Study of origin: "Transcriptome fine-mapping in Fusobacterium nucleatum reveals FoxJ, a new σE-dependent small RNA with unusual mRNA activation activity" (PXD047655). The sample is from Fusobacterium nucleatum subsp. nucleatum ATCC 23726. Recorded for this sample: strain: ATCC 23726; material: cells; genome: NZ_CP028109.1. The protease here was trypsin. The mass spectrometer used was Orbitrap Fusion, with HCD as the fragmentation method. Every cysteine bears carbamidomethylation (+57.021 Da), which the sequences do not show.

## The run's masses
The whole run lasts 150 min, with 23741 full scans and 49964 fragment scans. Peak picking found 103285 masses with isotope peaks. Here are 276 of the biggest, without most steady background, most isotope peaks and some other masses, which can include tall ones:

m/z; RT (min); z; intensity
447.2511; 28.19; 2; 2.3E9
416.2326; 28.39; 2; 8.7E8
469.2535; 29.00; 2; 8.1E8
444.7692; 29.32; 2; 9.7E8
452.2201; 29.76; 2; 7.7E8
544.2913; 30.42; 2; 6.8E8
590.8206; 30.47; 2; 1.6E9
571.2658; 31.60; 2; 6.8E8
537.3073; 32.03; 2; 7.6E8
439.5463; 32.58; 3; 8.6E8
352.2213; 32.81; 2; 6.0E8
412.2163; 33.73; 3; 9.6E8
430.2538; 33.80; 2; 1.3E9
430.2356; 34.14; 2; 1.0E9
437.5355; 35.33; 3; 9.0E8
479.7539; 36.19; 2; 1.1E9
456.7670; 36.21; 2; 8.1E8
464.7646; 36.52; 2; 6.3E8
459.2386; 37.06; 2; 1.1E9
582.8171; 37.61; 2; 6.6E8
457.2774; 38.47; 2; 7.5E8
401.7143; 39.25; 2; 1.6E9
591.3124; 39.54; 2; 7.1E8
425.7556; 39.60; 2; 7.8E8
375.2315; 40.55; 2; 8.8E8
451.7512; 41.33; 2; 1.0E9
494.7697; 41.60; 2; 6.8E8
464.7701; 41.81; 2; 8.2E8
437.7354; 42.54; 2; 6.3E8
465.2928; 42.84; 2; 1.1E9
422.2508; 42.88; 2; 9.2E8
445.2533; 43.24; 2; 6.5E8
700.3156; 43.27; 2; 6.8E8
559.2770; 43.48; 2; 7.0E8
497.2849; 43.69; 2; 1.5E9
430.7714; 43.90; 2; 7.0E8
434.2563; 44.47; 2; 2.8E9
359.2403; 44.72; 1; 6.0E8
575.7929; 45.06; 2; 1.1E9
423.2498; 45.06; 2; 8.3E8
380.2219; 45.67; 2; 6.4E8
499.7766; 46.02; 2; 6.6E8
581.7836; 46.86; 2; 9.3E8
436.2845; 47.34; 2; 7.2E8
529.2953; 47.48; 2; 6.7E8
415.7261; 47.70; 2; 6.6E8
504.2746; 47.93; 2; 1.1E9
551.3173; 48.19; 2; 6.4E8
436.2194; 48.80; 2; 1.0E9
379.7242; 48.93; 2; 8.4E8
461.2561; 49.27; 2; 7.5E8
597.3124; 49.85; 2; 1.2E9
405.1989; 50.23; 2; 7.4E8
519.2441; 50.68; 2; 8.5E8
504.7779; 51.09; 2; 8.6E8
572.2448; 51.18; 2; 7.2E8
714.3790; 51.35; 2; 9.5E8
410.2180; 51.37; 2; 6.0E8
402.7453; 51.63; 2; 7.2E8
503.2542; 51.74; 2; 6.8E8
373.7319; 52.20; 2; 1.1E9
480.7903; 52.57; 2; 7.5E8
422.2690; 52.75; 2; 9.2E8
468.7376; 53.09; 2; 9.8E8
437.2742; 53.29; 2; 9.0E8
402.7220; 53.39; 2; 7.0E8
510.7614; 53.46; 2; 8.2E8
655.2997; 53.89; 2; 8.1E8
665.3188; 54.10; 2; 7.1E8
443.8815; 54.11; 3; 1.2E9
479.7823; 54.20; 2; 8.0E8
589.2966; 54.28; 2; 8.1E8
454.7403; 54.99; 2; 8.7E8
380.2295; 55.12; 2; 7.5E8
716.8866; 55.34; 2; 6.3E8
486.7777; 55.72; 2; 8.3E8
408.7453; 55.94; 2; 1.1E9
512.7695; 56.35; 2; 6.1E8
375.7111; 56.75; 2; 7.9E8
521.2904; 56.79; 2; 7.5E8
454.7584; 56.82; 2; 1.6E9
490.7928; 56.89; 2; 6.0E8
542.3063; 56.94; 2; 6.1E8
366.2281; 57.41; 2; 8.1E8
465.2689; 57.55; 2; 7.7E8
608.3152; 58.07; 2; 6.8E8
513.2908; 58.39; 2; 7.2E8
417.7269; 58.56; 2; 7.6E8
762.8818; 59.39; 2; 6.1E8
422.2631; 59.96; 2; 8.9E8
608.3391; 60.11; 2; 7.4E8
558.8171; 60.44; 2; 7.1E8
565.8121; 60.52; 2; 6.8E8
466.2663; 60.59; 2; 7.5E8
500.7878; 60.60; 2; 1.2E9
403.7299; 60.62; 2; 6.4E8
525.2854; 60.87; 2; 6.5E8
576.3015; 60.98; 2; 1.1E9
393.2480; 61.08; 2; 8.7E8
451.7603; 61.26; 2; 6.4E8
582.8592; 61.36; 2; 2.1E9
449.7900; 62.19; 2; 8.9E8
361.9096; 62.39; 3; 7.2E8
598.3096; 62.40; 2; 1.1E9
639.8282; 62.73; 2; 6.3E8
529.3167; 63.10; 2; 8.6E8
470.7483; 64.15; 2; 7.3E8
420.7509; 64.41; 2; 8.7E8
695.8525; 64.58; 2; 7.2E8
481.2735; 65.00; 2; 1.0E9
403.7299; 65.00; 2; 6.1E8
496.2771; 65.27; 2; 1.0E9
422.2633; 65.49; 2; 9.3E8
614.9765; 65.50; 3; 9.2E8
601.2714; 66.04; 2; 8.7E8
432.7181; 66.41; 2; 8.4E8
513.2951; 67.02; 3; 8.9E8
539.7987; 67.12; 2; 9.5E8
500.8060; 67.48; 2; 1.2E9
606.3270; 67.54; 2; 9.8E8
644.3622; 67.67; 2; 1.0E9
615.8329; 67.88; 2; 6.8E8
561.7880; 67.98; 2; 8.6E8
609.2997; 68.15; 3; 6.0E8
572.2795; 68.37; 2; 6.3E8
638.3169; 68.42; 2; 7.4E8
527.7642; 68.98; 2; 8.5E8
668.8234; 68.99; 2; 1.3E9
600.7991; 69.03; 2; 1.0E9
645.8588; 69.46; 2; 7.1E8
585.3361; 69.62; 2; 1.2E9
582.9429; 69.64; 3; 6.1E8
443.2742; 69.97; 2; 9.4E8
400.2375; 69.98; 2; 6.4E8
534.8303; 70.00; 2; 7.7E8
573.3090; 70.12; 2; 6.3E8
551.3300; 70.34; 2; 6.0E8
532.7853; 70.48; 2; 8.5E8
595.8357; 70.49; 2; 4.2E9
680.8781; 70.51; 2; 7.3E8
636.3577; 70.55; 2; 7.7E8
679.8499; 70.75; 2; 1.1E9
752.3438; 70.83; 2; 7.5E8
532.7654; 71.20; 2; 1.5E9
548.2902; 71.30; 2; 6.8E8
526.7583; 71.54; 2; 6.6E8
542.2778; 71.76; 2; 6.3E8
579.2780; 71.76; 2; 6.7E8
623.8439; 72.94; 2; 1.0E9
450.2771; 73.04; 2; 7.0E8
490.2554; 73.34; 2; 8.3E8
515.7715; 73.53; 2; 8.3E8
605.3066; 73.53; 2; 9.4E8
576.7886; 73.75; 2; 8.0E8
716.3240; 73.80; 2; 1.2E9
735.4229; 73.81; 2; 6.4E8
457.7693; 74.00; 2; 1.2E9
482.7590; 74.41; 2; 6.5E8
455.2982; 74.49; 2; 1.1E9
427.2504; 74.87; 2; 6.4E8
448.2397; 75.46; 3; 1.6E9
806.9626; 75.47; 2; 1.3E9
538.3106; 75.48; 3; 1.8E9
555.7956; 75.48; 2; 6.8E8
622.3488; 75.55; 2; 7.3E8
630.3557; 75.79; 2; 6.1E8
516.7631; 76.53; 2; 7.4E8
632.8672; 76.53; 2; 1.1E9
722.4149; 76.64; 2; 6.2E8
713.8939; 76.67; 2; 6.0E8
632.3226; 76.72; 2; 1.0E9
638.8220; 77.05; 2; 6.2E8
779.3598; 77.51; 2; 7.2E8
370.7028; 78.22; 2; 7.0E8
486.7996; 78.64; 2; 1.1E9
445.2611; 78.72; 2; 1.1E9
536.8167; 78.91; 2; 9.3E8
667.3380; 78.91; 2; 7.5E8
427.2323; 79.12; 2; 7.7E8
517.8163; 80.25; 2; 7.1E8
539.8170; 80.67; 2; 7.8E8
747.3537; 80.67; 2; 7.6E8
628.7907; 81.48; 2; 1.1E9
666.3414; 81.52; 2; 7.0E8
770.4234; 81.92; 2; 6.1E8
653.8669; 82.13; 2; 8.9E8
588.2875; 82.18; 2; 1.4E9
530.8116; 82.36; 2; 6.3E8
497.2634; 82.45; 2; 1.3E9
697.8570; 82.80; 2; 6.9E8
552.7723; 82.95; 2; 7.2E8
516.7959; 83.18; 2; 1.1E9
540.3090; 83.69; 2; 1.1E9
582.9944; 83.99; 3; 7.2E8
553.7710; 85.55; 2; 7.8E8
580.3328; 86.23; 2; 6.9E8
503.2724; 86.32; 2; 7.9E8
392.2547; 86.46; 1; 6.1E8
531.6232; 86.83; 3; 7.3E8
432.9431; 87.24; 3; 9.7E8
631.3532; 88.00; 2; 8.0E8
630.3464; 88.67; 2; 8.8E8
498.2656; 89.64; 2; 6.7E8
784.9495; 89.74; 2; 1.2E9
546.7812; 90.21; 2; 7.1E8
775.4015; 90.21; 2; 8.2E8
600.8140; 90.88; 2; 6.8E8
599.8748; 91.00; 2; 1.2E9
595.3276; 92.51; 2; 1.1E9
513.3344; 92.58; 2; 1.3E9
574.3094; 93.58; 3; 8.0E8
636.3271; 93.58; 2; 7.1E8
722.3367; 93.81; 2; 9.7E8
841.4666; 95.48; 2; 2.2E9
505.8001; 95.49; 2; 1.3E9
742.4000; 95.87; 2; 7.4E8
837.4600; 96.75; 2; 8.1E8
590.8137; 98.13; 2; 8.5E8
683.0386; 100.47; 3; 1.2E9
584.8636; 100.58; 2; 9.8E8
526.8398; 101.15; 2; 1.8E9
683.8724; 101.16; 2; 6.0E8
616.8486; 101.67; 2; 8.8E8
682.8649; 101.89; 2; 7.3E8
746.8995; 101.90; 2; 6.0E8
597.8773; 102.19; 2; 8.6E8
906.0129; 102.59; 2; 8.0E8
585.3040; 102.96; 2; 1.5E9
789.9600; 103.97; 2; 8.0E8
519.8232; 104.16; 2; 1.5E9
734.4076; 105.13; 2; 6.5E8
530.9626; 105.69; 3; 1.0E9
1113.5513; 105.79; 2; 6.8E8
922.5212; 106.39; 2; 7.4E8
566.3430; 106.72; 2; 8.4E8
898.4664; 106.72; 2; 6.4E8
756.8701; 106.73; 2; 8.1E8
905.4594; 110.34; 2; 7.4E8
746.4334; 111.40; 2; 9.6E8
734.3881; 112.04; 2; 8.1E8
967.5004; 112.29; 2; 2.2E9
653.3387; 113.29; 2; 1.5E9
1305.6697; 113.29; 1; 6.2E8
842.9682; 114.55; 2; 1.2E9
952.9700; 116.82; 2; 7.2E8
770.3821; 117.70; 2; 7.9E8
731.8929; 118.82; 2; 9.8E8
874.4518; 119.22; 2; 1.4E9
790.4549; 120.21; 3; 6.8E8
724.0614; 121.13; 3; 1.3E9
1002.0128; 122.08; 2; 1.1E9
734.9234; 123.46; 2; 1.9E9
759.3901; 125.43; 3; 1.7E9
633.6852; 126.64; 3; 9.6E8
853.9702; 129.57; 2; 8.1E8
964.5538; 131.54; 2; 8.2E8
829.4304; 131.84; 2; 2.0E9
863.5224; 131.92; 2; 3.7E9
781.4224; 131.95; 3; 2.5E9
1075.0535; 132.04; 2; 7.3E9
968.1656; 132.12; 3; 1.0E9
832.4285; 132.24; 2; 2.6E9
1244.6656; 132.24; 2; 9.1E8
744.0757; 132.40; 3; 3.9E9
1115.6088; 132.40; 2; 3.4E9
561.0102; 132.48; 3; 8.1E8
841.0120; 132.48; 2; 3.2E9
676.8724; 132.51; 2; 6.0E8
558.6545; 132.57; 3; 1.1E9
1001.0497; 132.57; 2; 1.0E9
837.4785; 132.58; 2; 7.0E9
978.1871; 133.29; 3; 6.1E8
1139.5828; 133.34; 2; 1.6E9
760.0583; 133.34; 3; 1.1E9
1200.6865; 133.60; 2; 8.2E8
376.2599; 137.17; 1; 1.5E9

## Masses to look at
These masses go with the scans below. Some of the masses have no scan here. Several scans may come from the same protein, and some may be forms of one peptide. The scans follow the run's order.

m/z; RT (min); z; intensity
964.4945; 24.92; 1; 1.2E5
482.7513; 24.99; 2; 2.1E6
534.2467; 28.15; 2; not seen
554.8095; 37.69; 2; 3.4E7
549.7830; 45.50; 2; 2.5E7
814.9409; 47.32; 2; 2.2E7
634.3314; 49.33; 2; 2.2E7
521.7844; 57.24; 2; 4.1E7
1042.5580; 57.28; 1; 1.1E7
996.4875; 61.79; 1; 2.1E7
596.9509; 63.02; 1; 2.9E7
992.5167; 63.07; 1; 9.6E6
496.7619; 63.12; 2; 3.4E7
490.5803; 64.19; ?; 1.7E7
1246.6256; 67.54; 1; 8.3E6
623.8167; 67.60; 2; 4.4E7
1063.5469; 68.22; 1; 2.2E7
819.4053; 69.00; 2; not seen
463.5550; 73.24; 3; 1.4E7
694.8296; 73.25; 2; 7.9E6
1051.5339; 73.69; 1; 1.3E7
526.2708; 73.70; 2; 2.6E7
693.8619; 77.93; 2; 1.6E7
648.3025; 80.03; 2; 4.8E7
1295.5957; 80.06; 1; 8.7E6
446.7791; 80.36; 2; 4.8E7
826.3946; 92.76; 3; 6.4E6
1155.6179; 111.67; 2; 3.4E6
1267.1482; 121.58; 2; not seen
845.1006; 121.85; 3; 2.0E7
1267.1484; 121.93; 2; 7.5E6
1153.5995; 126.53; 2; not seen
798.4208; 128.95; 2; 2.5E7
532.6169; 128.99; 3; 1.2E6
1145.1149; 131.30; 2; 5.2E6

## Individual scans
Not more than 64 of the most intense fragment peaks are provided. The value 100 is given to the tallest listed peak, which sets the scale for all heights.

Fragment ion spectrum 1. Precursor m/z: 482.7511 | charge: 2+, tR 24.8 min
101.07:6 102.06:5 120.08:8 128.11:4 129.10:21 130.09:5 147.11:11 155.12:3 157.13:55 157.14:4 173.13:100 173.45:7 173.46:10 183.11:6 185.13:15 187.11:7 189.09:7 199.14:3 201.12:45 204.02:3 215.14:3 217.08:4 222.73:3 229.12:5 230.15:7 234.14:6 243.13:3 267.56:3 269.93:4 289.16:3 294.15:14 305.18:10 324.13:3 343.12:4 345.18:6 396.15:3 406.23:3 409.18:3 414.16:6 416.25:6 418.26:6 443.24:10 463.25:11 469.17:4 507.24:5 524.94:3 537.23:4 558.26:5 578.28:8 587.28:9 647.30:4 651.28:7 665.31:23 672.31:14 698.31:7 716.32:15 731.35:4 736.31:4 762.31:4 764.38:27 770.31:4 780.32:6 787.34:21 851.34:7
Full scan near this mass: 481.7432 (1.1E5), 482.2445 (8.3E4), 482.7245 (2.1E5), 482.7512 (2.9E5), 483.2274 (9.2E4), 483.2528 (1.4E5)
Peak assignments: 147.11 (y1); 234.14 (y2); 305.18 (y3); 406.23 (y4); 463.25 (y5); 578.28 (y6); 665.31 (y7); 764.38 (y8); 201.12 (b2); 731.35 (b8); 129.10 (y1-H2O); 130.09 (y1-NH3); 647.30 (y7-H2O); 183.11 (b2-H2O); 173.13 (a2); 187.11 (int. VS); 199.14 (int. VV)
Interpretation: TVVSN[Deamidated]GTASK [99%]

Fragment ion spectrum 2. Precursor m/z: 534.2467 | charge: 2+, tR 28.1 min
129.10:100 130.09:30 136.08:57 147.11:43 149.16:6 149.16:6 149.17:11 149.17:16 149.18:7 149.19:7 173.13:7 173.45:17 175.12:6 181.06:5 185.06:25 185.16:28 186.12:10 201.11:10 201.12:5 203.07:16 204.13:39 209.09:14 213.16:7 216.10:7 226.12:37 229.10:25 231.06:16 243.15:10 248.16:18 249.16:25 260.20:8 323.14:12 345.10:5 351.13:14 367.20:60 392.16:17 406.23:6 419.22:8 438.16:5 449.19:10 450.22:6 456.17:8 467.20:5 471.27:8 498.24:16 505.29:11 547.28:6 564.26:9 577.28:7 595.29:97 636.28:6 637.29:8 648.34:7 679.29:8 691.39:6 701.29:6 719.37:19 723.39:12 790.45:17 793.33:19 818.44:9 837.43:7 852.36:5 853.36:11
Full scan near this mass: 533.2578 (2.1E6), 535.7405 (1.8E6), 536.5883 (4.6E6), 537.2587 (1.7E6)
Peak assignments: 147.11 (y1); 204.13 (y2); 367.20 (y3); 498.24 (y4); 595.29 (y5); 723.39 (y6); 837.43 (y7); 419.22 (y7++); 231.06 (b2); 345.10 (b3); 701.29 (b6); 129.10 (y1-H2O); 130.09 (y1-NH3); 186.12 (y2-H2O); 456.17 (b4-NH3); 203.07 (a2); 392.16 (int. PMY); 449.19 (int. PMYG); 136.08 (Y immonium)
Interpretation: DDNKPMYGK [99%]

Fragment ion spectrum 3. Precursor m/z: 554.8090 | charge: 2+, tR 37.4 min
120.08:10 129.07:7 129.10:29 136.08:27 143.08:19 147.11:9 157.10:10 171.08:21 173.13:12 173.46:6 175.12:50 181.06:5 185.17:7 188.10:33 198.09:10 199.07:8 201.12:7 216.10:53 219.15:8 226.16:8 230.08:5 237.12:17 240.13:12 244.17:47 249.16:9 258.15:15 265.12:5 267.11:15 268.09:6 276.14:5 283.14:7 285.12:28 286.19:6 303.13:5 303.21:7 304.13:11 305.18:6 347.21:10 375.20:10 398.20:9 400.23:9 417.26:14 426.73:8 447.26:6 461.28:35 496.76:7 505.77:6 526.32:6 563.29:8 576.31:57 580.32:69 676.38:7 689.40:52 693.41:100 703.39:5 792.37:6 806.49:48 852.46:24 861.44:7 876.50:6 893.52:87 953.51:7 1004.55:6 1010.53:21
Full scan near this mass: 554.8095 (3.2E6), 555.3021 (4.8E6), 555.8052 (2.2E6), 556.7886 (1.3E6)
Peak assignments: 175.12 (y1); 303.21 (y2); 417.26 (y3); 580.32 (y4); 693.41 (y5); 347.21 (y5++); 806.49 (y6); 893.52 (y7); 447.26 (y7++); 216.10 (b2); 303.13 (b3); 286.19 (y2-NH3); 400.23 (y3-NH3); 563.29 (y4-NH3); 676.38 (y5-NH3); 876.50 (y7-NH3); 198.09 (b2-H2O); 199.07 (b2-NH3); 285.12 (b3-H2O); 398.20 (b4-H2O); 188.10 (a2); 173.13 (int. SI-CO); 201.12 (int. SI); 136.08 (Y immonium)
Interpretation: NTSIIYNKR [99%]
Probably co-isolated: VGTYIDSAKR, 2+, precursor 555.30. Ions: 157.10 (b2); 258.15 (b3); 461.28 (y4); 576.31 (y5); 689.40 (y6); 852.46 (y7); 953.51 (y8); 1010.53 (y9)

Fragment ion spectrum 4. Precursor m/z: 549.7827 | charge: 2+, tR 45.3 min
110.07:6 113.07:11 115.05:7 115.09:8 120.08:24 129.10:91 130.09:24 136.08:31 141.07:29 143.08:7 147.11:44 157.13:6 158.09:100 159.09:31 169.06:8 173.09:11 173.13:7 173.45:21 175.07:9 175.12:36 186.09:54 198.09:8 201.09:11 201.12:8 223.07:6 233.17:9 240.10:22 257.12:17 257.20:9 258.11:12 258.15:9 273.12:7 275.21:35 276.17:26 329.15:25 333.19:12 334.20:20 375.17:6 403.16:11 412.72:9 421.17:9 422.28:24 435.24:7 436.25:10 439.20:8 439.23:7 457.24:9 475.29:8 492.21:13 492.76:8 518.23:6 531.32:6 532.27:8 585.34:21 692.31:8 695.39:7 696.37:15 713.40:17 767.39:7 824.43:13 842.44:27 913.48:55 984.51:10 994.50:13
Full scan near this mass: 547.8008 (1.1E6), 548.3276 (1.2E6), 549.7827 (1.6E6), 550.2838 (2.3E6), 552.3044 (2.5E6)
Peak assignments: 147.11 (y1); 275.21 (y2); 422.28 (y3); 585.34 (y4); 713.40 (y5); 842.44 (y6); 913.48 (y7); 457.24 (y7++); 984.51 (y8); 492.76 (y8++); 186.09 (b2); 257.12 (b3); 129.10 (y1-H2O); 130.09 (y1-NH3); 257.20 (y2-H2O); 696.37 (y5-NH3); 824.43 (y6-H2O); 412.72 (y6-H2O++); 169.06 (b2-NH3); 240.10 (b3-NH3); 158.09 (a2); 115.09 (int. AA-CO); 143.08 (int. AA); 173.09 (int. AE-CO); 201.09 (int. AE); 258.11 (int. EQ); 276.17 (int. FK); 329.15 (int. AEQ); 403.16 (int. EQY-H2O); 421.17 (int. EQY); 439.20 (int. QYF); 439.23 (int. YFK); 492.21 (int. AEQY); 120.08 (F immonium); 136.08 (Y immonium)
Interpretation: NAAEQYFKK [99%]

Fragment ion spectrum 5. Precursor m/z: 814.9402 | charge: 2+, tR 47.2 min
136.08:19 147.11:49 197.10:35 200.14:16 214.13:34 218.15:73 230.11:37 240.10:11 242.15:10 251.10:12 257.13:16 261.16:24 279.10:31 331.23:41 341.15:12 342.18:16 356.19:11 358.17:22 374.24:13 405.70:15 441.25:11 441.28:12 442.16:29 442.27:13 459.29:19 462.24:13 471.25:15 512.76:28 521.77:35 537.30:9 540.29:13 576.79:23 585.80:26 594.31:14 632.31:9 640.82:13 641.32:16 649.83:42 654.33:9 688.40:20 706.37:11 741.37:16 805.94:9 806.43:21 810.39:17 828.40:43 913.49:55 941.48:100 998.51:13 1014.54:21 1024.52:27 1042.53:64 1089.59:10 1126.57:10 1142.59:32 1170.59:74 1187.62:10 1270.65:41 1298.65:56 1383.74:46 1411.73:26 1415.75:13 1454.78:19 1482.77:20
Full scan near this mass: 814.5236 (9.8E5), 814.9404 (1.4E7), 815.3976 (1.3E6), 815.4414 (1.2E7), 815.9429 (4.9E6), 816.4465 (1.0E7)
Peak assignments: 147.11 (y1); 218.15 (y2); 331.23 (y3); 459.29 (y4); 688.40 (y6); 1089.59 (y11); 1415.75 (y14); 214.13 (b2); 540.29 (b5); 654.33 (b7); 741.37 (b8); 828.40 (b9); 941.48 (b10); 471.25 (b10++); 1042.53 (b11); 521.77 (b11++); 1170.59 (b12); 585.80 (b12++); 1298.65 (b13); 649.83 (b13++); 1411.73 (b14); 706.37 (b14++); 1482.77 (b15); 200.14 (y2-H2O); 441.28 (y4-H2O); 442.27 (y4-NH3); 197.10 (b2-NH3); 810.39 (b9-H2O); 405.70 (b9-H2O++); 462.24 (b10-H2O++); 1024.52 (b11-H2O); 512.76 (b11-H2O++); 576.79 (b12-H2O++); 640.82 (b13-H2O++); 641.32 (b13-NH3++); 913.49 (a10); 1014.54 (a11); 1142.59 (a12); 1270.65 (a13); 1383.74 (a14); 1454.78 (a15); 805.94 (parent-H2O++); 806.43 (parent-NH3++); 230.11 (int. TQ); 242.15 (int. QL); 257.13 (int. QQ); 358.17 (int. TQQ); 441.25 (int. QQLA)
Interpretation: GRPTQGGSSITQQLAK [99%]

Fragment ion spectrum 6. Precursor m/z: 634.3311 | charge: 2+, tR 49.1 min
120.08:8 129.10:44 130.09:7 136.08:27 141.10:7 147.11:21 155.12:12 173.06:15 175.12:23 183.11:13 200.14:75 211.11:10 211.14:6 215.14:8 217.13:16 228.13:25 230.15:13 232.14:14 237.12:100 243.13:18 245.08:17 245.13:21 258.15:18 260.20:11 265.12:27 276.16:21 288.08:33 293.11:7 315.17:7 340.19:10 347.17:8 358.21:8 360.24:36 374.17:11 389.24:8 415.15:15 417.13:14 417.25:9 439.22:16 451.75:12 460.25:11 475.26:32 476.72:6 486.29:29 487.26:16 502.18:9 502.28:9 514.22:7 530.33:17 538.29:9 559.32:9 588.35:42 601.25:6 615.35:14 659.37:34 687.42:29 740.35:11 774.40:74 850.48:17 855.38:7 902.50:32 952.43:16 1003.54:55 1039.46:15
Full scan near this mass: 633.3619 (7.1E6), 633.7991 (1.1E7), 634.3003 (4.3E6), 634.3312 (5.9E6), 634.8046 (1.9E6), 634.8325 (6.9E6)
Peak assignments: 175.12 (y1); 417.25 (y3); 530.33 (y4); 659.37 (y5); 774.40 (y6); 902.50 (y7); 451.75 (y7++); 1003.54 (y8); 502.28 (y8++); 265.12 (b2); 237.12 (a2); 136.08 (Y immonium)
Interpretation: TYTKDEILER [99%]
Probably co-isolated: NISPDSDVYEK, 2+, precursor 633.80. Ions: 147.11 (y1); 228.13 (b2); 276.16 (y2); 315.17 (b3); 439.22 (y3); 538.29 (y4); 740.35 (y6); 855.38 (y7); 952.43 (y8); 1039.46 (y9)

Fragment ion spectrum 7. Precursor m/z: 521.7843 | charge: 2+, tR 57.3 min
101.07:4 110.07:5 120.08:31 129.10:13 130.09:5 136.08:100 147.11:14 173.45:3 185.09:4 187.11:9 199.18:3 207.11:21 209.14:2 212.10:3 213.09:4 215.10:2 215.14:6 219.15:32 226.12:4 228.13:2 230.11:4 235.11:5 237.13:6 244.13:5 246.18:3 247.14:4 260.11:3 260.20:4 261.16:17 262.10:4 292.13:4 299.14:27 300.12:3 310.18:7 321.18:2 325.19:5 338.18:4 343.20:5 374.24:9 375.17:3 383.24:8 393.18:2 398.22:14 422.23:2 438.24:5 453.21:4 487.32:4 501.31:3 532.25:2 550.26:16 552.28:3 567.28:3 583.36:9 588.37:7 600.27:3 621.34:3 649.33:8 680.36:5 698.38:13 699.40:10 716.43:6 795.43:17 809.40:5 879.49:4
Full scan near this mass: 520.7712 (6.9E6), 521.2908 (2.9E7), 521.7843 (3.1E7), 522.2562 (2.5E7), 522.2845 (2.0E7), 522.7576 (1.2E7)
Peak assignments: 147.11 (y1); 261.16 (y2); 374.24 (y3); 487.32 (y4); 588.37 (y5); 716.43 (y6); 879.49 (y7); 129.10 (y1-H2O); 130.09 (y1-NH3); 244.13 (y2-NH3); 699.40 (y6-NH3); 299.14 (a2); 325.19 (int. QTL-H2O); 343.20 (int. QTL); 375.17 (int. YQT-H2O); 393.18 (int. YQT); 101.07 (Q immonium); 136.08 (Y immonium)
Interpretation: YYQTLINK [99%]
Probably co-isolated: AYELEGAYK, 2+, precursor 522.26. Ions: 235.11 (b2); 310.18 (y2); 438.24 (y4); 567.28 (y5); 680.36 (y6); 809.40 (y7)

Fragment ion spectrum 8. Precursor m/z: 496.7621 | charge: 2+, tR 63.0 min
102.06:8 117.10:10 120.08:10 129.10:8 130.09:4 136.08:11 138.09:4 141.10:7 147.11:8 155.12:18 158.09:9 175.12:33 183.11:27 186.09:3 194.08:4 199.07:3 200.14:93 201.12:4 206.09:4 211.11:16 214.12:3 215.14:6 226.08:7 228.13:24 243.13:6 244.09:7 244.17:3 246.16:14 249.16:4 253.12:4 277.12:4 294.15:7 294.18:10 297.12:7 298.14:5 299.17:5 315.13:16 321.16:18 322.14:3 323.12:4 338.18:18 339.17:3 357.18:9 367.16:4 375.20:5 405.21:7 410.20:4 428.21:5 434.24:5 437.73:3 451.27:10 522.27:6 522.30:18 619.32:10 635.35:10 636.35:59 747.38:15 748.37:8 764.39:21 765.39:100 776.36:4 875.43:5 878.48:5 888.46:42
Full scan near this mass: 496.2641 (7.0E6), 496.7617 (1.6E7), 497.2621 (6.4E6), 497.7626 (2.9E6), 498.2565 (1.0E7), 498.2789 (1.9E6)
Peak assignments: 175.12 (y1); 338.18 (y2); 451.27 (y3); 522.30 (y4); 636.35 (y5); 765.39 (y6); 878.48 (y7); 228.13 (b2); 357.18 (b3); 158.09 (y1-NH3); 321.16 (y2-NH3); 434.24 (y3-NH3); 619.32 (y5-NH3); 747.38 (y6-H2O); 748.37 (y6-NH3); 211.11 (b2-NH3); 339.17 (b3-H2O); 200.14 (a2); 186.09 (int. NA); 215.14 (int. LE-CO); 226.08 (int. EN-H2O); 243.13 (int. LE); 244.09 (int. EN); 297.12 (int. ENA-H2O); 299.17 (int. NAL); 315.13 (int. ENA); 428.21 (int. LENA); 102.06 (E immonium); 136.08 (Y immonium)
Interpretation: NLENALYR [99%]

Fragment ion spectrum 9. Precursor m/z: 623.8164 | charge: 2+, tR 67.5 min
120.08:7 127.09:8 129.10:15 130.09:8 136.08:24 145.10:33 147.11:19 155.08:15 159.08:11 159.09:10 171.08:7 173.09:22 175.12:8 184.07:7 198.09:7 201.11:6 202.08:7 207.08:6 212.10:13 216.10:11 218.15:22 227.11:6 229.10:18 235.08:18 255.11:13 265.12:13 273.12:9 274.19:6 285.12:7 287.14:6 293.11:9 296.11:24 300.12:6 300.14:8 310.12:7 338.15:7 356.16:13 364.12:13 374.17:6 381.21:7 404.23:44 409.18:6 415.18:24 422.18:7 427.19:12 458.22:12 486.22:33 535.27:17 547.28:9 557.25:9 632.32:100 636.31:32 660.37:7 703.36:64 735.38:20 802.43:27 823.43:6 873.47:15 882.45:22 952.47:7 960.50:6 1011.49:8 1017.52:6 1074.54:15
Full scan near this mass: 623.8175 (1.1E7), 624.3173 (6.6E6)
Peak assignments: 147.11 (y1); 218.15 (y2); 404.23 (y3); 535.27 (y4); 632.32 (y5); 703.36 (y6); 802.43 (y7); 873.47 (y8); 960.50 (y9); 1017.52 (y10); 1074.54 (y11); 173.09 (b2); 287.14 (b4); 374.17 (b5); 129.10 (y1-H2O); 130.09 (y1-NH3); 155.08 (b2-H2O); 212.10 (b3-H2O); 356.16 (b5-H2O); 427.19 (b6-H2O); 145.10 (a2); 159.08 (int. TG); 184.07 (int. GGS-H2O); 198.09 (int. TGG-H2O); 201.11 (int. PM-CO); 202.08 (int. GGS); 216.10 (int. TGG); 229.10 (int. PM); 273.12 (int. GGSA); 300.14 (int. APM); 415.18 (int. PMW); 486.22 (int. APMW); 159.09 (W immonium)
Interpretation: ATGGSAVAPMWAK [99%]
Probably co-isolated: M[Oxidation]SEFVTLCSR, 2+, precursor 623.28. Ions: 175.12 (y1); 235.08 (b2); 364.12 (b3); 422.18 (y3); 636.31 (y5); 735.38 (y6); 882.45 (y7); 1011.49 (y8)

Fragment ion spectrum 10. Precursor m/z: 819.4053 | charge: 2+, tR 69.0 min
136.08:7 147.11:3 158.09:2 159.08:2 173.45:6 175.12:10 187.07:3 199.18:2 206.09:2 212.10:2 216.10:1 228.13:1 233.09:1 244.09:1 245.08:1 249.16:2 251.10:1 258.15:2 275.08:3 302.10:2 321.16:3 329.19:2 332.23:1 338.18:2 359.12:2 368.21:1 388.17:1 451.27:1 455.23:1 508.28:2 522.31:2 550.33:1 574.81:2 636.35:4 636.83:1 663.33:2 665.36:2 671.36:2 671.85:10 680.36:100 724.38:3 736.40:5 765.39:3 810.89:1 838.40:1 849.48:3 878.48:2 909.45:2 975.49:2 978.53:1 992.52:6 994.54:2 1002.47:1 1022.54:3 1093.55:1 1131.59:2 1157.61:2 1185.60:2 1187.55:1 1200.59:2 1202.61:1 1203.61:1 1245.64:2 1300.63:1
Relative to scan 8, this peptide measures about 645.29 Da heavier. Recurring here: scan 8's y1, y2, y3, y4, y5, y6 and y7. Moved by the same mass: scan 8's b3 to 1002.47 (b8 here).
Peak assignments: 175.12 (y1); 338.18 (y2); 451.27 (y3); 522.31 (y4); 636.35 (y5); 765.39 (y6); 878.48 (y7); 992.52 (y8); 574.81 (y9++); 680.36 (y11++); 1002.47 (b8); 1187.55 (b10); 1300.63 (b11); 158.09 (y1-NH3); 321.16 (y2-NH3); 975.49 (y8-NH3); 1131.59 (y9-NH3); 1245.64 (y10-NH3); 671.36 (y11-H2O++); 671.85 (y11-NH3++); 251.10 (a2); 810.89 (parent-NH3++); 212.10 (int. PN); 216.10 (int. EN-CO); 228.13 (int. NL); 244.09 (int. EN); 368.21 (int. PNR); 724.38 (int. PNRNLE); 136.08 (Y immonium)
Interpretation: YDPNRNLENALYR [99%]

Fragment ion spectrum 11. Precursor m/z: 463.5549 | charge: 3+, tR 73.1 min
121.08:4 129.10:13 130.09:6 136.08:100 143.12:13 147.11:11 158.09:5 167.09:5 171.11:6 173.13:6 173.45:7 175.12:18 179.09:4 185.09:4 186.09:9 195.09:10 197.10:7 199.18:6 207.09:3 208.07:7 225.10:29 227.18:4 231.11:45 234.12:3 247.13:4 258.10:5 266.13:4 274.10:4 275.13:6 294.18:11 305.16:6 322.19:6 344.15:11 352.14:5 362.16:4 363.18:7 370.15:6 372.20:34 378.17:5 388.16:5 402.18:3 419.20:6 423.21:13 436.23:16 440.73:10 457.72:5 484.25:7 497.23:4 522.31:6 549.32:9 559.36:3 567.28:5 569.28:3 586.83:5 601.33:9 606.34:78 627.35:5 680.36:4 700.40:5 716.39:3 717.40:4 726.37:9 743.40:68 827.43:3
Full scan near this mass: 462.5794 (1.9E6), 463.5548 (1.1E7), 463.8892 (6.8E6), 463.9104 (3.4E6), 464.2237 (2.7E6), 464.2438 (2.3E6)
Peak assignments: 175.12 (y1); 322.19 (y2); 436.23 (y3); 549.32 (y4); 606.34 (y5); 743.40 (y6); 372.20 (y6++); 440.73 (y7++); 484.25 (y8++); 158.09 (y1-NH3); 305.16 (y2-NH3); 419.20 (y3-NH3); 726.37 (y6-NH3); 231.11 (a2); 143.12 (int. GL-CO); 167.09 (int. HG-CO); 171.11 (int. GL); 195.09 (int. HG); 197.10 (int. SH-CO); 207.09 (int. SH-H2O); 225.10 (int. SH); 247.13 (int. HH-CO); 275.13 (int. HH); 344.15 (int. SHH-H2O); 362.16 (int. SHH); 370.15 (int. YSH-H2O); 388.16 (int. YSH); 136.08 (Y immonium)
Interpretation: [Gln->pyro-Glu]-QFYSHHGLNFR [99%]

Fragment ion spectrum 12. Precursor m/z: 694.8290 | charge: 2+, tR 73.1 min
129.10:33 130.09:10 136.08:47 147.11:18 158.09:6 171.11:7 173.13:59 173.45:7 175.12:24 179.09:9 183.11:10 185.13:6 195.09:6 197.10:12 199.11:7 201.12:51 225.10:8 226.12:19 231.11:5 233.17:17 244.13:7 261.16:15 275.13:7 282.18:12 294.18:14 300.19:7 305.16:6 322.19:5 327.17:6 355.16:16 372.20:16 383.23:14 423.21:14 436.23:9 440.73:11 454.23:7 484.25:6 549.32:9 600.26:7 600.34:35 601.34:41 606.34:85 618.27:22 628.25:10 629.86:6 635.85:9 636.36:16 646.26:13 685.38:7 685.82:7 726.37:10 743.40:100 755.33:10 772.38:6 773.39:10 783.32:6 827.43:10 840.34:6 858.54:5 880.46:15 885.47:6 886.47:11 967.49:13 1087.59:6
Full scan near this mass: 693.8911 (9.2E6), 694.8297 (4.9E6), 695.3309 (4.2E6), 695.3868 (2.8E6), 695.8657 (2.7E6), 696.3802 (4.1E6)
The same neutral mass as scan 11, at another charge and at about the same time. Shared peaks include that scan's y2, y3, y4, y5, y6, y6++, y7++ and y8++.
Peak assignments: 175.12 (y1); 322.19 (y2); 436.23 (y3); 549.32 (y4); 606.34 (y5); 743.40 (y6); 372.20 (y6++); 880.46 (y7); 440.73 (y7++); 967.49 (y8); 484.25 (y8++); 646.26 (b5); 783.32 (b6); 840.34 (b7); 158.09 (y1-NH3); 305.16 (y2-NH3); 726.37 (y6-NH3); 628.25 (b5-H2O); 231.11 (a2); 618.27 (a5); 755.33 (a6); 685.82 (parent-H2O++); 171.11 (int. GL); 195.09 (int. HG); 197.10 (int. SH-CO); 225.10 (int. SH); 275.13 (int. HH); 136.08 (Y immonium)
Interpretation: [Gln->pyro-Glu]-QFYSHHGLNFR [99%]

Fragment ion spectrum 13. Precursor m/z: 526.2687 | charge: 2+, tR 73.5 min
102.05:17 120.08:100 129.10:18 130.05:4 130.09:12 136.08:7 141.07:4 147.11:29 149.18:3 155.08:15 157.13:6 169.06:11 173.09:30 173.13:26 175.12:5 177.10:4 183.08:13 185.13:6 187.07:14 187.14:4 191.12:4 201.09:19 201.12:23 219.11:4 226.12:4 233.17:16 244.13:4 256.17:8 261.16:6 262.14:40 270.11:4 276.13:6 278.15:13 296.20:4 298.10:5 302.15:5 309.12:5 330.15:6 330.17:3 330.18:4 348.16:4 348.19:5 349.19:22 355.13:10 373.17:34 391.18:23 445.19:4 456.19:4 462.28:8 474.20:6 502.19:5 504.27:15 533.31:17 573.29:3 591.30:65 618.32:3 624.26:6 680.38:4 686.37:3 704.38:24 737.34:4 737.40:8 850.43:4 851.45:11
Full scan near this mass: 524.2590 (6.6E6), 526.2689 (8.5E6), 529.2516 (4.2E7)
Peak assignments: 147.11 (y1); 262.14 (y2); 391.18 (y3); 504.27 (y4); 591.30 (y5); 704.38 (y6); 851.45 (y7); 201.09 (b2); 348.16 (b3); 129.10 (y1-H2O); 130.09 (y1-NH3); 244.13 (y2-H2O); 373.17 (y3-H2O); 573.29 (y5-H2O); 686.37 (y6-H2O); 183.08 (b2-H2O); 330.15 (b3-H2O); 102.05 (a1); 173.09 (a2); 173.13 (int. LS-CO); 191.12 (int. AF-CO); 201.12 (int. LS); 219.11 (int. AF); 233.17 (int. FL-CO); 261.16 (int. FL); 330.17 (int. SIE); 330.18 (int. FLS-H2O); 348.19 (int. FLS); 445.19 (int. SIED); 120.08 (F immonium)
Interpretation: EAFLSIEDK [99%]

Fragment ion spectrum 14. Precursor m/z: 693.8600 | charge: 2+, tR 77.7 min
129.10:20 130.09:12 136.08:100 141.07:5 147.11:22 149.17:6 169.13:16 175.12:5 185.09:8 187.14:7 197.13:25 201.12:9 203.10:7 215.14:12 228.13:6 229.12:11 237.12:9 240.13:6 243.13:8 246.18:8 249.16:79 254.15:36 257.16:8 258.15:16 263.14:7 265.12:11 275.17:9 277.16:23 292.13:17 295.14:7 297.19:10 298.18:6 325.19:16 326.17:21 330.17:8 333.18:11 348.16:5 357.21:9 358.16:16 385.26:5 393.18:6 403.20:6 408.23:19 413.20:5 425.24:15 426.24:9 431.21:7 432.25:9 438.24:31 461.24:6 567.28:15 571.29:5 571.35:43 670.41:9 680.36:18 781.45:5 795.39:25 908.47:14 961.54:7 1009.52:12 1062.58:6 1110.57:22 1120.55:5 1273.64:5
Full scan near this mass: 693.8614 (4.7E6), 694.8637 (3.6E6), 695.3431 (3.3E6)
Peak assignments: 147.11 (y1); 275.17 (y2); 438.24 (y3); 567.28 (y4); 680.36 (y5); 795.39 (y6); 908.47 (y7); 1009.52 (y8); 1110.57 (y9); 1273.64 (y10); 277.16 (b2); 129.10 (y1-H2O); 130.09 (y1-NH3); 257.16 (y2-H2O); 258.15 (y2-NH3); 461.24 (b4-H2O); 249.16 (a2); 185.09 (int. TT-H2O); 187.14 (int. TI-CO); 197.13 (int. TI-H2O); 201.12 (int. ID-CO); 203.10 (int. TT); 215.14 (int. TI); 229.12 (int. ID); 237.12 (int. YT-CO); 243.13 (int. LE); 265.12 (int. YT); 292.13 (int. YQ); 330.17 (int. TID); 358.16 (int. DLE); 431.21 (int. TTID); 136.08 (Y immonium)
Interpretation: IYTTIDLEYQK [99%]

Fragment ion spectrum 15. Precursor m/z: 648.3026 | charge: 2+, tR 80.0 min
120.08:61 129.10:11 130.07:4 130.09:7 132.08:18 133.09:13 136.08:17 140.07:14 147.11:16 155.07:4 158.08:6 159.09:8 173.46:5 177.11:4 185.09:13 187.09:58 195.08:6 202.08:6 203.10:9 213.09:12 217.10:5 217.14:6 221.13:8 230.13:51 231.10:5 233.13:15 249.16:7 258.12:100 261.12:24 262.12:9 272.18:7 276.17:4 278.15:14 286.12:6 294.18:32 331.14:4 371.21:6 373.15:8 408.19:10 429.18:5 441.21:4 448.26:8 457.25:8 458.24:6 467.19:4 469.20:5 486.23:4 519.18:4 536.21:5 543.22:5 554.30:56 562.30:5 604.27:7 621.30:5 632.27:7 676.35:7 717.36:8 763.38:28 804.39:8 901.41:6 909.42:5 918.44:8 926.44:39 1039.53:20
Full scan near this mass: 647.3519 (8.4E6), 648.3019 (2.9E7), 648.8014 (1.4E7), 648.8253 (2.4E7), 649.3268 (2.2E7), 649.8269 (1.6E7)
Peak assignments: 147.11 (y1); 294.18 (y2); 457.25 (y3); 554.30 (y4); 717.36 (y5); 804.39 (y6); 918.44 (y7); 231.10 (b2); 129.10 (y1-H2O); 130.09 (y1-NH3); 276.17 (y2-H2O); 901.41 (y7-NH3); 213.09 (b2-H2O); 203.10 (a2); 408.19 (int. PYF); 120.08 (F immonium); 136.08 (Y immonium)
Interpretation: ETFNSYPYFK [99%]
Probably co-isolated: AWIYSNNGIMK, 2+, precursor 648.82. Ions: 258.12 (b2); 278.15 (y2); 371.21 (b3); 448.26 (y4); 562.30 (y5); 621.30 (b5); 676.35 (y6); 763.38 (y7); 926.44 (y8); 1039.53 (y9)

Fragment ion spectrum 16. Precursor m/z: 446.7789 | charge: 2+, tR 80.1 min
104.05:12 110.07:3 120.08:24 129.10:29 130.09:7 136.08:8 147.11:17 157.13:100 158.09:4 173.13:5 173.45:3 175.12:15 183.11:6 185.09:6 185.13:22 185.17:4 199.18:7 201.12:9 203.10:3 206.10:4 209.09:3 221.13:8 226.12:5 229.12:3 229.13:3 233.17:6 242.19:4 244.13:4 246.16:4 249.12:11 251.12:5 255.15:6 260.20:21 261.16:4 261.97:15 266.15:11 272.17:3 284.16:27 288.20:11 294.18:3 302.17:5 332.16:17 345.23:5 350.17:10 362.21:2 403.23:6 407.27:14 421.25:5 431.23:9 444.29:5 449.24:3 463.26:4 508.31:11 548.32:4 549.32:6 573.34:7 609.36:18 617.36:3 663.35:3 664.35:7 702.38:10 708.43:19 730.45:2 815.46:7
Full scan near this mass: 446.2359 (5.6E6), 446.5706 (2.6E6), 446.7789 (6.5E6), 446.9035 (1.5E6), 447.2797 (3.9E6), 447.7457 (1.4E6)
Peak assignments: 147.11 (y1); 260.20 (y2); 407.27 (y3); 508.31 (y4); 609.36 (y5); 708.43 (y6); 185.13 (b2); 129.10 (y1-H2O); 130.09 (y1-NH3); 242.19 (y2-H2O); 157.13 (a2); 173.13 (int. VT-CO); 183.11 (int. VT-H2O); 185.09 (int. TT-H2O); 201.12 (int. VT); 203.10 (int. TT); 221.13 (int. TF-CO); 233.17 (int. FL-CO); 249.12 (int. TF); 261.16 (int. FL); 284.16 (int. VTT-H2O); 302.17 (int. VTT); 332.16 (int. TTF-H2O); 350.17 (int. TTF); 362.21 (int. TFL); 449.24 (int. VTTF); 463.26 (int. TTFL); 120.08 (F immonium)
Interpretation: AIVTTFLK [99%]
Probably co-isolated: MFDKLEEVVAR, 3+, precursor 446.24. Ions: 175.12 (y1); 246.16 (y2); 345.23 (y3); 444.29 (y4); 573.34 (y5); 702.38 (y6); 815.46 (y7)

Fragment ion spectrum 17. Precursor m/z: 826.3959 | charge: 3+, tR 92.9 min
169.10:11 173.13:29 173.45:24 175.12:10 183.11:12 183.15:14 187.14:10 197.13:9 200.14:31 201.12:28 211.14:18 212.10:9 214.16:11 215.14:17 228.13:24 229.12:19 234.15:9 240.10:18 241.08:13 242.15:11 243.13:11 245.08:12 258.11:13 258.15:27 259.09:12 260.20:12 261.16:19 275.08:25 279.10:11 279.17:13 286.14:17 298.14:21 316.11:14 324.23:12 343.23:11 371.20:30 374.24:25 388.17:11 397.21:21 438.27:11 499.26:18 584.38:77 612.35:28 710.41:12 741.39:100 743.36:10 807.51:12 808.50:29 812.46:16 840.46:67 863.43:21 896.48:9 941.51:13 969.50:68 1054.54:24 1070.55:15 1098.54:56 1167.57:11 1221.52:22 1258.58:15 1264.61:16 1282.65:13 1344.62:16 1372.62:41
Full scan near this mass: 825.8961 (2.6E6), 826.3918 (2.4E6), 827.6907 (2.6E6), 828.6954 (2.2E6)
Peak assignments: 260.20 (y2); 374.24 (y3); 1264.61 (y10); 258.11 (b2); 240.10 (b2-H2O); 241.08 (b2-NH3)
Interpretation: EQYDEALAYKFELENEENIK as its M+2 isotope [55%]

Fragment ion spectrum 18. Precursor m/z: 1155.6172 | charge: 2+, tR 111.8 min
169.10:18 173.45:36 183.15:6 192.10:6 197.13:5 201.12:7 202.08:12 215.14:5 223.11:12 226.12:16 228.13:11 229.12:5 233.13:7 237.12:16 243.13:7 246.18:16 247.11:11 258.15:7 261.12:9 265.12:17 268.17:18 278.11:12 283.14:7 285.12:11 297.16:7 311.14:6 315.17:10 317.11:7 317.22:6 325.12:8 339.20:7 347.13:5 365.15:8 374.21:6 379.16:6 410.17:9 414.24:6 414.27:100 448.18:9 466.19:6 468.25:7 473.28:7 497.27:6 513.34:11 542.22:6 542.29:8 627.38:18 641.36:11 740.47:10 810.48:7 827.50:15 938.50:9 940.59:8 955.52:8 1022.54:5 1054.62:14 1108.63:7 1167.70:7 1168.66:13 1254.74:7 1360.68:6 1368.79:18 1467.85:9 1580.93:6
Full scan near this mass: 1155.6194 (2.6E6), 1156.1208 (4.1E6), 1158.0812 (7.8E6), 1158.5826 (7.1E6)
Peak assignments: 246.18 (y2); 317.22 (y3); 414.27 (y4); 513.34 (y5); 627.38 (y6); 740.47 (y7); 827.50 (y8); 940.59 (y9); 1054.62 (y10); 1167.70 (y11); 1254.74 (y12); 1368.79 (y13); 1467.85 (y14); 1580.93 (y15); 265.12 (b2); 542.22 (b4); 247.11 (b2-H2O); 410.17 (b3-H2O); 237.12 (a2); 169.10 (int. PA); 197.13 (int. VP); 201.12 (int. SL); 202.08 (int. NS); 215.14 (int. TL); 228.13 (int. LN); 268.17 (int. VPA); 278.11 (int. YN); 297.16 (int. NSL-H2O); 315.17 (int. NSL); 347.13 (int. YNS-H2O); 365.15 (int. YNS); 379.16 (int. TYN); 414.24 (int. LVNS); 466.19 (int. TYNS)
Interpretation: YTYNSTLVNSLNLSLNVPAVK [99%]

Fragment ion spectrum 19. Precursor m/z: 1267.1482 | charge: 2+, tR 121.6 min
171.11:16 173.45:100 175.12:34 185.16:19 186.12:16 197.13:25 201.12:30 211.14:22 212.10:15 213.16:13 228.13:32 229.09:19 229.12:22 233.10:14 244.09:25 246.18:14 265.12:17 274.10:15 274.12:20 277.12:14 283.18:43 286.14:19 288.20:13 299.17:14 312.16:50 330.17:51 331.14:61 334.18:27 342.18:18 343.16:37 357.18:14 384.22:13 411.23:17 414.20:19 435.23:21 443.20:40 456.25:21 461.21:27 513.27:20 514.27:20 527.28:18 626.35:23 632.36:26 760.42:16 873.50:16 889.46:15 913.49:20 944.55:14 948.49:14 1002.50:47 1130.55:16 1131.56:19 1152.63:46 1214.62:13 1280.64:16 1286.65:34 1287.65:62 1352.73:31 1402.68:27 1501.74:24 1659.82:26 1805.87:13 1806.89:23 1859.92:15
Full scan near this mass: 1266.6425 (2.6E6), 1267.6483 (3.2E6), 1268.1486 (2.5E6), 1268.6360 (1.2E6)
Peak assignments: 246.18 (y2); 632.36 (y6); 1280.64 (y11); 171.11 (b2); 334.18 (b3); 435.23 (b4); 1659.82 (b14); 514.27 (b5-H2O)
Interpretation: GLYTPGKFEFLENYLETGDLVK [90%]
Probably co-isolated: DITMIVGNGYTVDHAAITLEELR, 2+, precursor 1266.15. Ions: 175.12 (y1); 229.12 (b2); 288.20 (y2); 330.17 (b3); 461.21 (b4); 760.42 (y6); 873.50 (y7); 944.55 (y8); 1152.63 (y10)

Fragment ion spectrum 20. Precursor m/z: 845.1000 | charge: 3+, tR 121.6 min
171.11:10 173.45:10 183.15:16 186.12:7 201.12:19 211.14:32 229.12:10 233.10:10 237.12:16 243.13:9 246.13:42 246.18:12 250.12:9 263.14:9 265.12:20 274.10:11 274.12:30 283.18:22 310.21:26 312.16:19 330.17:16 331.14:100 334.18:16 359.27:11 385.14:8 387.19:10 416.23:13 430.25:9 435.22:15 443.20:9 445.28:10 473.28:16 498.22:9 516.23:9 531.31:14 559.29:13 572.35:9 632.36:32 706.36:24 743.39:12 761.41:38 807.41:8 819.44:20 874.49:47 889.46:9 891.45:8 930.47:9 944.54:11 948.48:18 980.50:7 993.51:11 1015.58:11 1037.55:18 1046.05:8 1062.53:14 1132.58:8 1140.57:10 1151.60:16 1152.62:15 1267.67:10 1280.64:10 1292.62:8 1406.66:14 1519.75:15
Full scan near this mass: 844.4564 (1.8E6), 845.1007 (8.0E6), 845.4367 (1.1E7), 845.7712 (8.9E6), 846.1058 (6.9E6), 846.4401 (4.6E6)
Same neutral mass as scan 19, at another charge and at about the same time. The peaks in common include scan 19's b2, b3, b4, y2, y6 and y11.
Peak assignments: 246.18 (y2); 359.27 (y3); 531.31 (y5); 632.36 (y6); 761.41 (y7); 874.49 (y8); 1037.55 (y9); 1151.60 (y10); 1280.64 (y11); 171.11 (b2); 334.18 (b3); 435.22 (b4); 993.51 (b9); 1140.57 (b10); 743.39 (y7-H2O); 274.10 (int. TGD); 283.18 (int. PGK); 387.19 (int. TGDL); 430.25 (int. PGKF); 559.29 (int. PGKFE); 706.36 (int. PGKFEF)
Interpretation: GLYTPGKFEFLENYLETGDLVK [99%]
Probably co-isolated: CLGIPLVYVLNCSGVKLDEQEK, 3+, precursor 845.44. Ions: 274.12 (b2); 331.14 (b3); 889.46 (y7); 1132.58 (y10); 1292.62 (y11); 1406.66 (y12); 1519.75 (y13)

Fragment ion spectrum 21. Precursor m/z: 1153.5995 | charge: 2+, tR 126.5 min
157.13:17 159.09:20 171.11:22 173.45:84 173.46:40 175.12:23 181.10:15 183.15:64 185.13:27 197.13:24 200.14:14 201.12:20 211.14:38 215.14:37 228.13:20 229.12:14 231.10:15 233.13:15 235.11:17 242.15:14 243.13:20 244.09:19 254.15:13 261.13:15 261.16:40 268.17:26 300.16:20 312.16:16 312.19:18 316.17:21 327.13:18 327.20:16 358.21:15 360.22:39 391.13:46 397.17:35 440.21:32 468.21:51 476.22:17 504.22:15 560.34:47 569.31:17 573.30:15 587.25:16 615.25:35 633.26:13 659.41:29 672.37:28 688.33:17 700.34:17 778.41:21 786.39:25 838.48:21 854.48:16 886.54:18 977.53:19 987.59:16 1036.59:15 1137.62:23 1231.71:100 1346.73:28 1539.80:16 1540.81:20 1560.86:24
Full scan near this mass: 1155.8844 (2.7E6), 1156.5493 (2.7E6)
Peak assignments: 261.16 (y3); 360.22 (y4); 560.34 (y6); 659.41 (y7); 886.54 (y10); 987.59 (y11); 1231.71 (y13); 1346.73 (y14); 1560.86 (y16); 243.13 (b2); 633.26 (b6); 397.17 (b4-H2O); 468.21 (b5-H2O); 615.25 (b6-H2O); 215.14 (a2); 228.13 (int. GGI); 244.09 (int. N[Deamidated]GA); 327.20 (int. GGIV); 391.13 (int. N[Deamidated]GAM[Oxidation]); 573.30 (int. PFTGGI)
Interpretation: EIN[Deamidated]GAM[Oxidation]ITLDPFTGGIVSIVGGK [90%]

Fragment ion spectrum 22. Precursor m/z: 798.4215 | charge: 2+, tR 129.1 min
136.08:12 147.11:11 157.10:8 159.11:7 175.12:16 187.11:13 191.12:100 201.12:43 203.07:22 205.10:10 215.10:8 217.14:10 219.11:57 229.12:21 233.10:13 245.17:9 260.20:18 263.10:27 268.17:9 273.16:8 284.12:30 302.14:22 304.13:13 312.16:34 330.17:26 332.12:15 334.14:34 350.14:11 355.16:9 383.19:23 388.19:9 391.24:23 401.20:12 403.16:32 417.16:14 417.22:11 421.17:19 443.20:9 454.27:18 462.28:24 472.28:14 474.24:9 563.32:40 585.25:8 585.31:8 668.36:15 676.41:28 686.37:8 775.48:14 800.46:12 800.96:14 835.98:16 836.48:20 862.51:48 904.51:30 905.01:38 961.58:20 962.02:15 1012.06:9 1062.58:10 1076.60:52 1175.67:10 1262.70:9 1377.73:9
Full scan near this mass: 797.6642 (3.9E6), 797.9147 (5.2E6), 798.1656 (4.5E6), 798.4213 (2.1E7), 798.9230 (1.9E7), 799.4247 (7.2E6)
Peak assignments: 147.11 (y1); 260.20 (y2); 391.24 (y3); 462.28 (y4); 563.32 (y5); 676.41 (y6); 775.48 (y7); 862.51 (y8); 961.58 (y9); 1076.60 (y10); 1175.67 (y11); 1262.70 (y12); 1377.73 (y13); 219.11 (b2); 334.14 (b3); 421.17 (b4); 472.28 (y9-H2O++); 403.16 (b4-H2O); 191.12 (a2); 159.11 (int. SV-CO); 187.11 (int. SV); 203.07 (int. DS); 215.10 (int. VD); 263.10 (int. FD); 284.12 (int. DSV-H2O); 302.14 (int. DSV); 304.13 (int. TAM); 332.12 (int. FDS-H2O); 350.14 (int. FDS); 401.20 (int. SVDV); 417.16 (int. DSVD); 417.22 (int. ITAM)
Interpretation: AFDSVDVSVITAMLK [99%]

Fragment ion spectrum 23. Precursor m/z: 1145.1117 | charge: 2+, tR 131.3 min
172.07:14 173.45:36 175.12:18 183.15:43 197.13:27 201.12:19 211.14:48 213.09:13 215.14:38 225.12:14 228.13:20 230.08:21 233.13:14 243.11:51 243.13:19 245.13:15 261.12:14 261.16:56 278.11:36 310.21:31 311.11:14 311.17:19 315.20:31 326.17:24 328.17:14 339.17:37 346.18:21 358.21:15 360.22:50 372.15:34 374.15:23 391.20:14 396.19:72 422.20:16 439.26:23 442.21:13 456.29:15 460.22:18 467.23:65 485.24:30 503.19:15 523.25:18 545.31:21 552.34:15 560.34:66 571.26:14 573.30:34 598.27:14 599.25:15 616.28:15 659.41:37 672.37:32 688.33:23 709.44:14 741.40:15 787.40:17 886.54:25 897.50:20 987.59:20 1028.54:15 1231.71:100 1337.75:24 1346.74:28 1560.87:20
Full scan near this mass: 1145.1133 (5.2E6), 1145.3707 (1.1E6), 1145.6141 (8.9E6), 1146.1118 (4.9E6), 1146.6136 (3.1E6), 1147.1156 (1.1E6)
Relative to scan 21, the neutral mass is about 16.98 Da lighter. The peaks in common include scan 21's y4, y6, y7, y10, y11, y13, y14 and y16. Moved by the same mass: scan 21's b6 to 616.28.
Peak assignments: 261.16 (y3); 360.22 (y4); 560.34 (y6); 659.41 (y7); 886.54 (y10); 987.59 (y11); 1231.71 (y13); 1346.74 (y14); 1560.87 (y16); 243.13 (b2); 485.24 (b5); 616.28 (b6); 225.12 (b2-H2O); 339.17 (b3-H2O); 396.19 (b4-H2O); 467.23 (b5-H2O); 598.27 (b6-H2O); 599.25 (b6-NH3); 215.14 (a2); 172.07 (int. NG); 201.12 (int. SI); 213.09 (int. DP); 228.13 (int. IN); 243.11 (int. NGA); 245.13 (int. PF); 326.17 (int. LDP); 328.17 (int. MIT-H2O); 346.18 (int. MIT); 374.15 (int. NGAM); 460.22 (int. PFTGG); 573.30 (int. PFTGGI)
Interpretation: EINGAMITLDPFTGGIVSIVGGK [99%]

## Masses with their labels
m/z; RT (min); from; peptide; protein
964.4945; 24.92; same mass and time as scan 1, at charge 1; TVVSN[Deamidated]GTASK; Penicillin-binding protein, 1A family (D5RFU4)
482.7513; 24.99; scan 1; TVVSN[Deamidated]GTASK; Penicillin-binding protein, 1A family (D5RFU4)
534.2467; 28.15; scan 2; DDNKPMYGK; Penicillin-binding protein, 1A family (D5RFU4)
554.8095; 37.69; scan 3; NTSIIYNKR; Penicillin-binding protein, 1A family (D5RFU4)
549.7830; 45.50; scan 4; NAAEQYFKK; Penicillin-binding protein, 1A family (D5RFU4)
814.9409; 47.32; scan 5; GRPTQGGSSITQQLAK; Penicillin-binding protein, 1A family (D5RFU4)
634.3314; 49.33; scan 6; TYTKDEILER; Penicillin-binding protein, 1A family (D5RFU4)
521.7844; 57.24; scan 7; YYQTLINK; Penicillin-binding protein, 1A family (D5RFU4)
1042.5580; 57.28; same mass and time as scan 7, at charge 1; YYQTLINK; Penicillin-binding protein, 1A family (D5RFU4)
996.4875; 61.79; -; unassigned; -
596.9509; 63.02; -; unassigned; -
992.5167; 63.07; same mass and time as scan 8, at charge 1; NLENALYR; Penicillin-binding protein, 1A family (D5RFU4)
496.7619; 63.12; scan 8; NLENALYR; Penicillin-binding protein, 1A family (D5RFU4)
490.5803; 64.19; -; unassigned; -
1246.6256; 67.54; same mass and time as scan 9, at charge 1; ATGGSAVAPMWAK; Penicillin-binding protein, 1A family (D5RFU4)
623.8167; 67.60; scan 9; ATGGSAVAPMWAK; Penicillin-binding protein, 1A family (D5RFU4)
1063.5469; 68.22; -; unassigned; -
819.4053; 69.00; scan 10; YDPNRNLENALYR; Penicillin-binding protein, 1A family (D5RFU4)
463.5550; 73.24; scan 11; [Gln->pyro-Glu]-QFYSHHGLNFR; Penicillin-binding protein, 1A family (D5RFU4)
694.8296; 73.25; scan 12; [Gln->pyro-Glu]-QFYSHHGLNFR; Penicillin-binding protein, 1A family (D5RFU4)
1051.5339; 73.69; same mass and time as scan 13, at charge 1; EAFLSIEDK; Penicillin-binding protein, 1A family (D5RFU4)
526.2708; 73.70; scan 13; EAFLSIEDK; Penicillin-binding protein, 1A family (D5RFU4)
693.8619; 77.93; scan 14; IYTTIDLEYQK; Penicillin-binding protein, 1A family (D5RFU4)
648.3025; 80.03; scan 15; ETFNSYPYFK; Penicillin-binding protein, 1A family (D5RFU4)
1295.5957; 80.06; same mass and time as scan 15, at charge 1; ETFNSYPYFK; Penicillin-binding protein, 1A family (D5RFU4)
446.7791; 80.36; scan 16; AIVTTFLK; Penicillin-binding protein, 1A family (D5RFU4)
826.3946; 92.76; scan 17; EQYDEALAYKFELENEENIK as its M+2 isotope (uncertain); Penicillin-binding protein, 1A family (D5RFU4), if the peptide is right
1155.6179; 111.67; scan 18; YTYNSTLVNSLNLSLNVPAVK; Penicillin-binding protein, 1A family (D5RFU4)
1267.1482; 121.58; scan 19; GLYTPGKFEFLENYLETGDLVK; Penicillin-binding protein, 1A family (D5RFU4)
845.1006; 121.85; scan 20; GLYTPGKFEFLENYLETGDLVK; Penicillin-binding protein, 1A family (D5RFU4)
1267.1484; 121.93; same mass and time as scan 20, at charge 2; GLYTPGKFEFLENYLETGDLVK; Penicillin-binding protein, 1A family (D5RFU4)
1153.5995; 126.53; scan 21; EIN[Deamidated]GAM[Oxidation]ITLDPFTGGIVSIVGGK; Penicillin-binding protein, 1A family (D5RFU4)
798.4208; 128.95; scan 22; AFDSVDVSVITAMLK; Penicillin-binding protein, 1A family (D5RFU4)
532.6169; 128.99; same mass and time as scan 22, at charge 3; AFDSVDVSVITAMLK; Penicillin-binding protein, 1A family (D5RFU4)
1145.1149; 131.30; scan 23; EINGAMITLDPFTGGIVSIVGGK; Penicillin-binding protein, 1A family (D5RFU4)

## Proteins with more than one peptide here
- Scans 1, 2, 3, 4, 5, 6, 7, 8, 9, 10, 11, 12, 13, 14, 15, 16, 18, 19, 20, 21, 22 and 23: 19 peptides of Penicillin-binding protein, 1A family (HMPREF0397_2079, D5RFU4). These scans cover residues 82-101, 106-129, 155-164, 180-188, 211-223, 264-272, 306-316, 320-329, 332-354, 413-433, 514-538 and 582-633 of its 750 residues. Scan 17 may belong here too.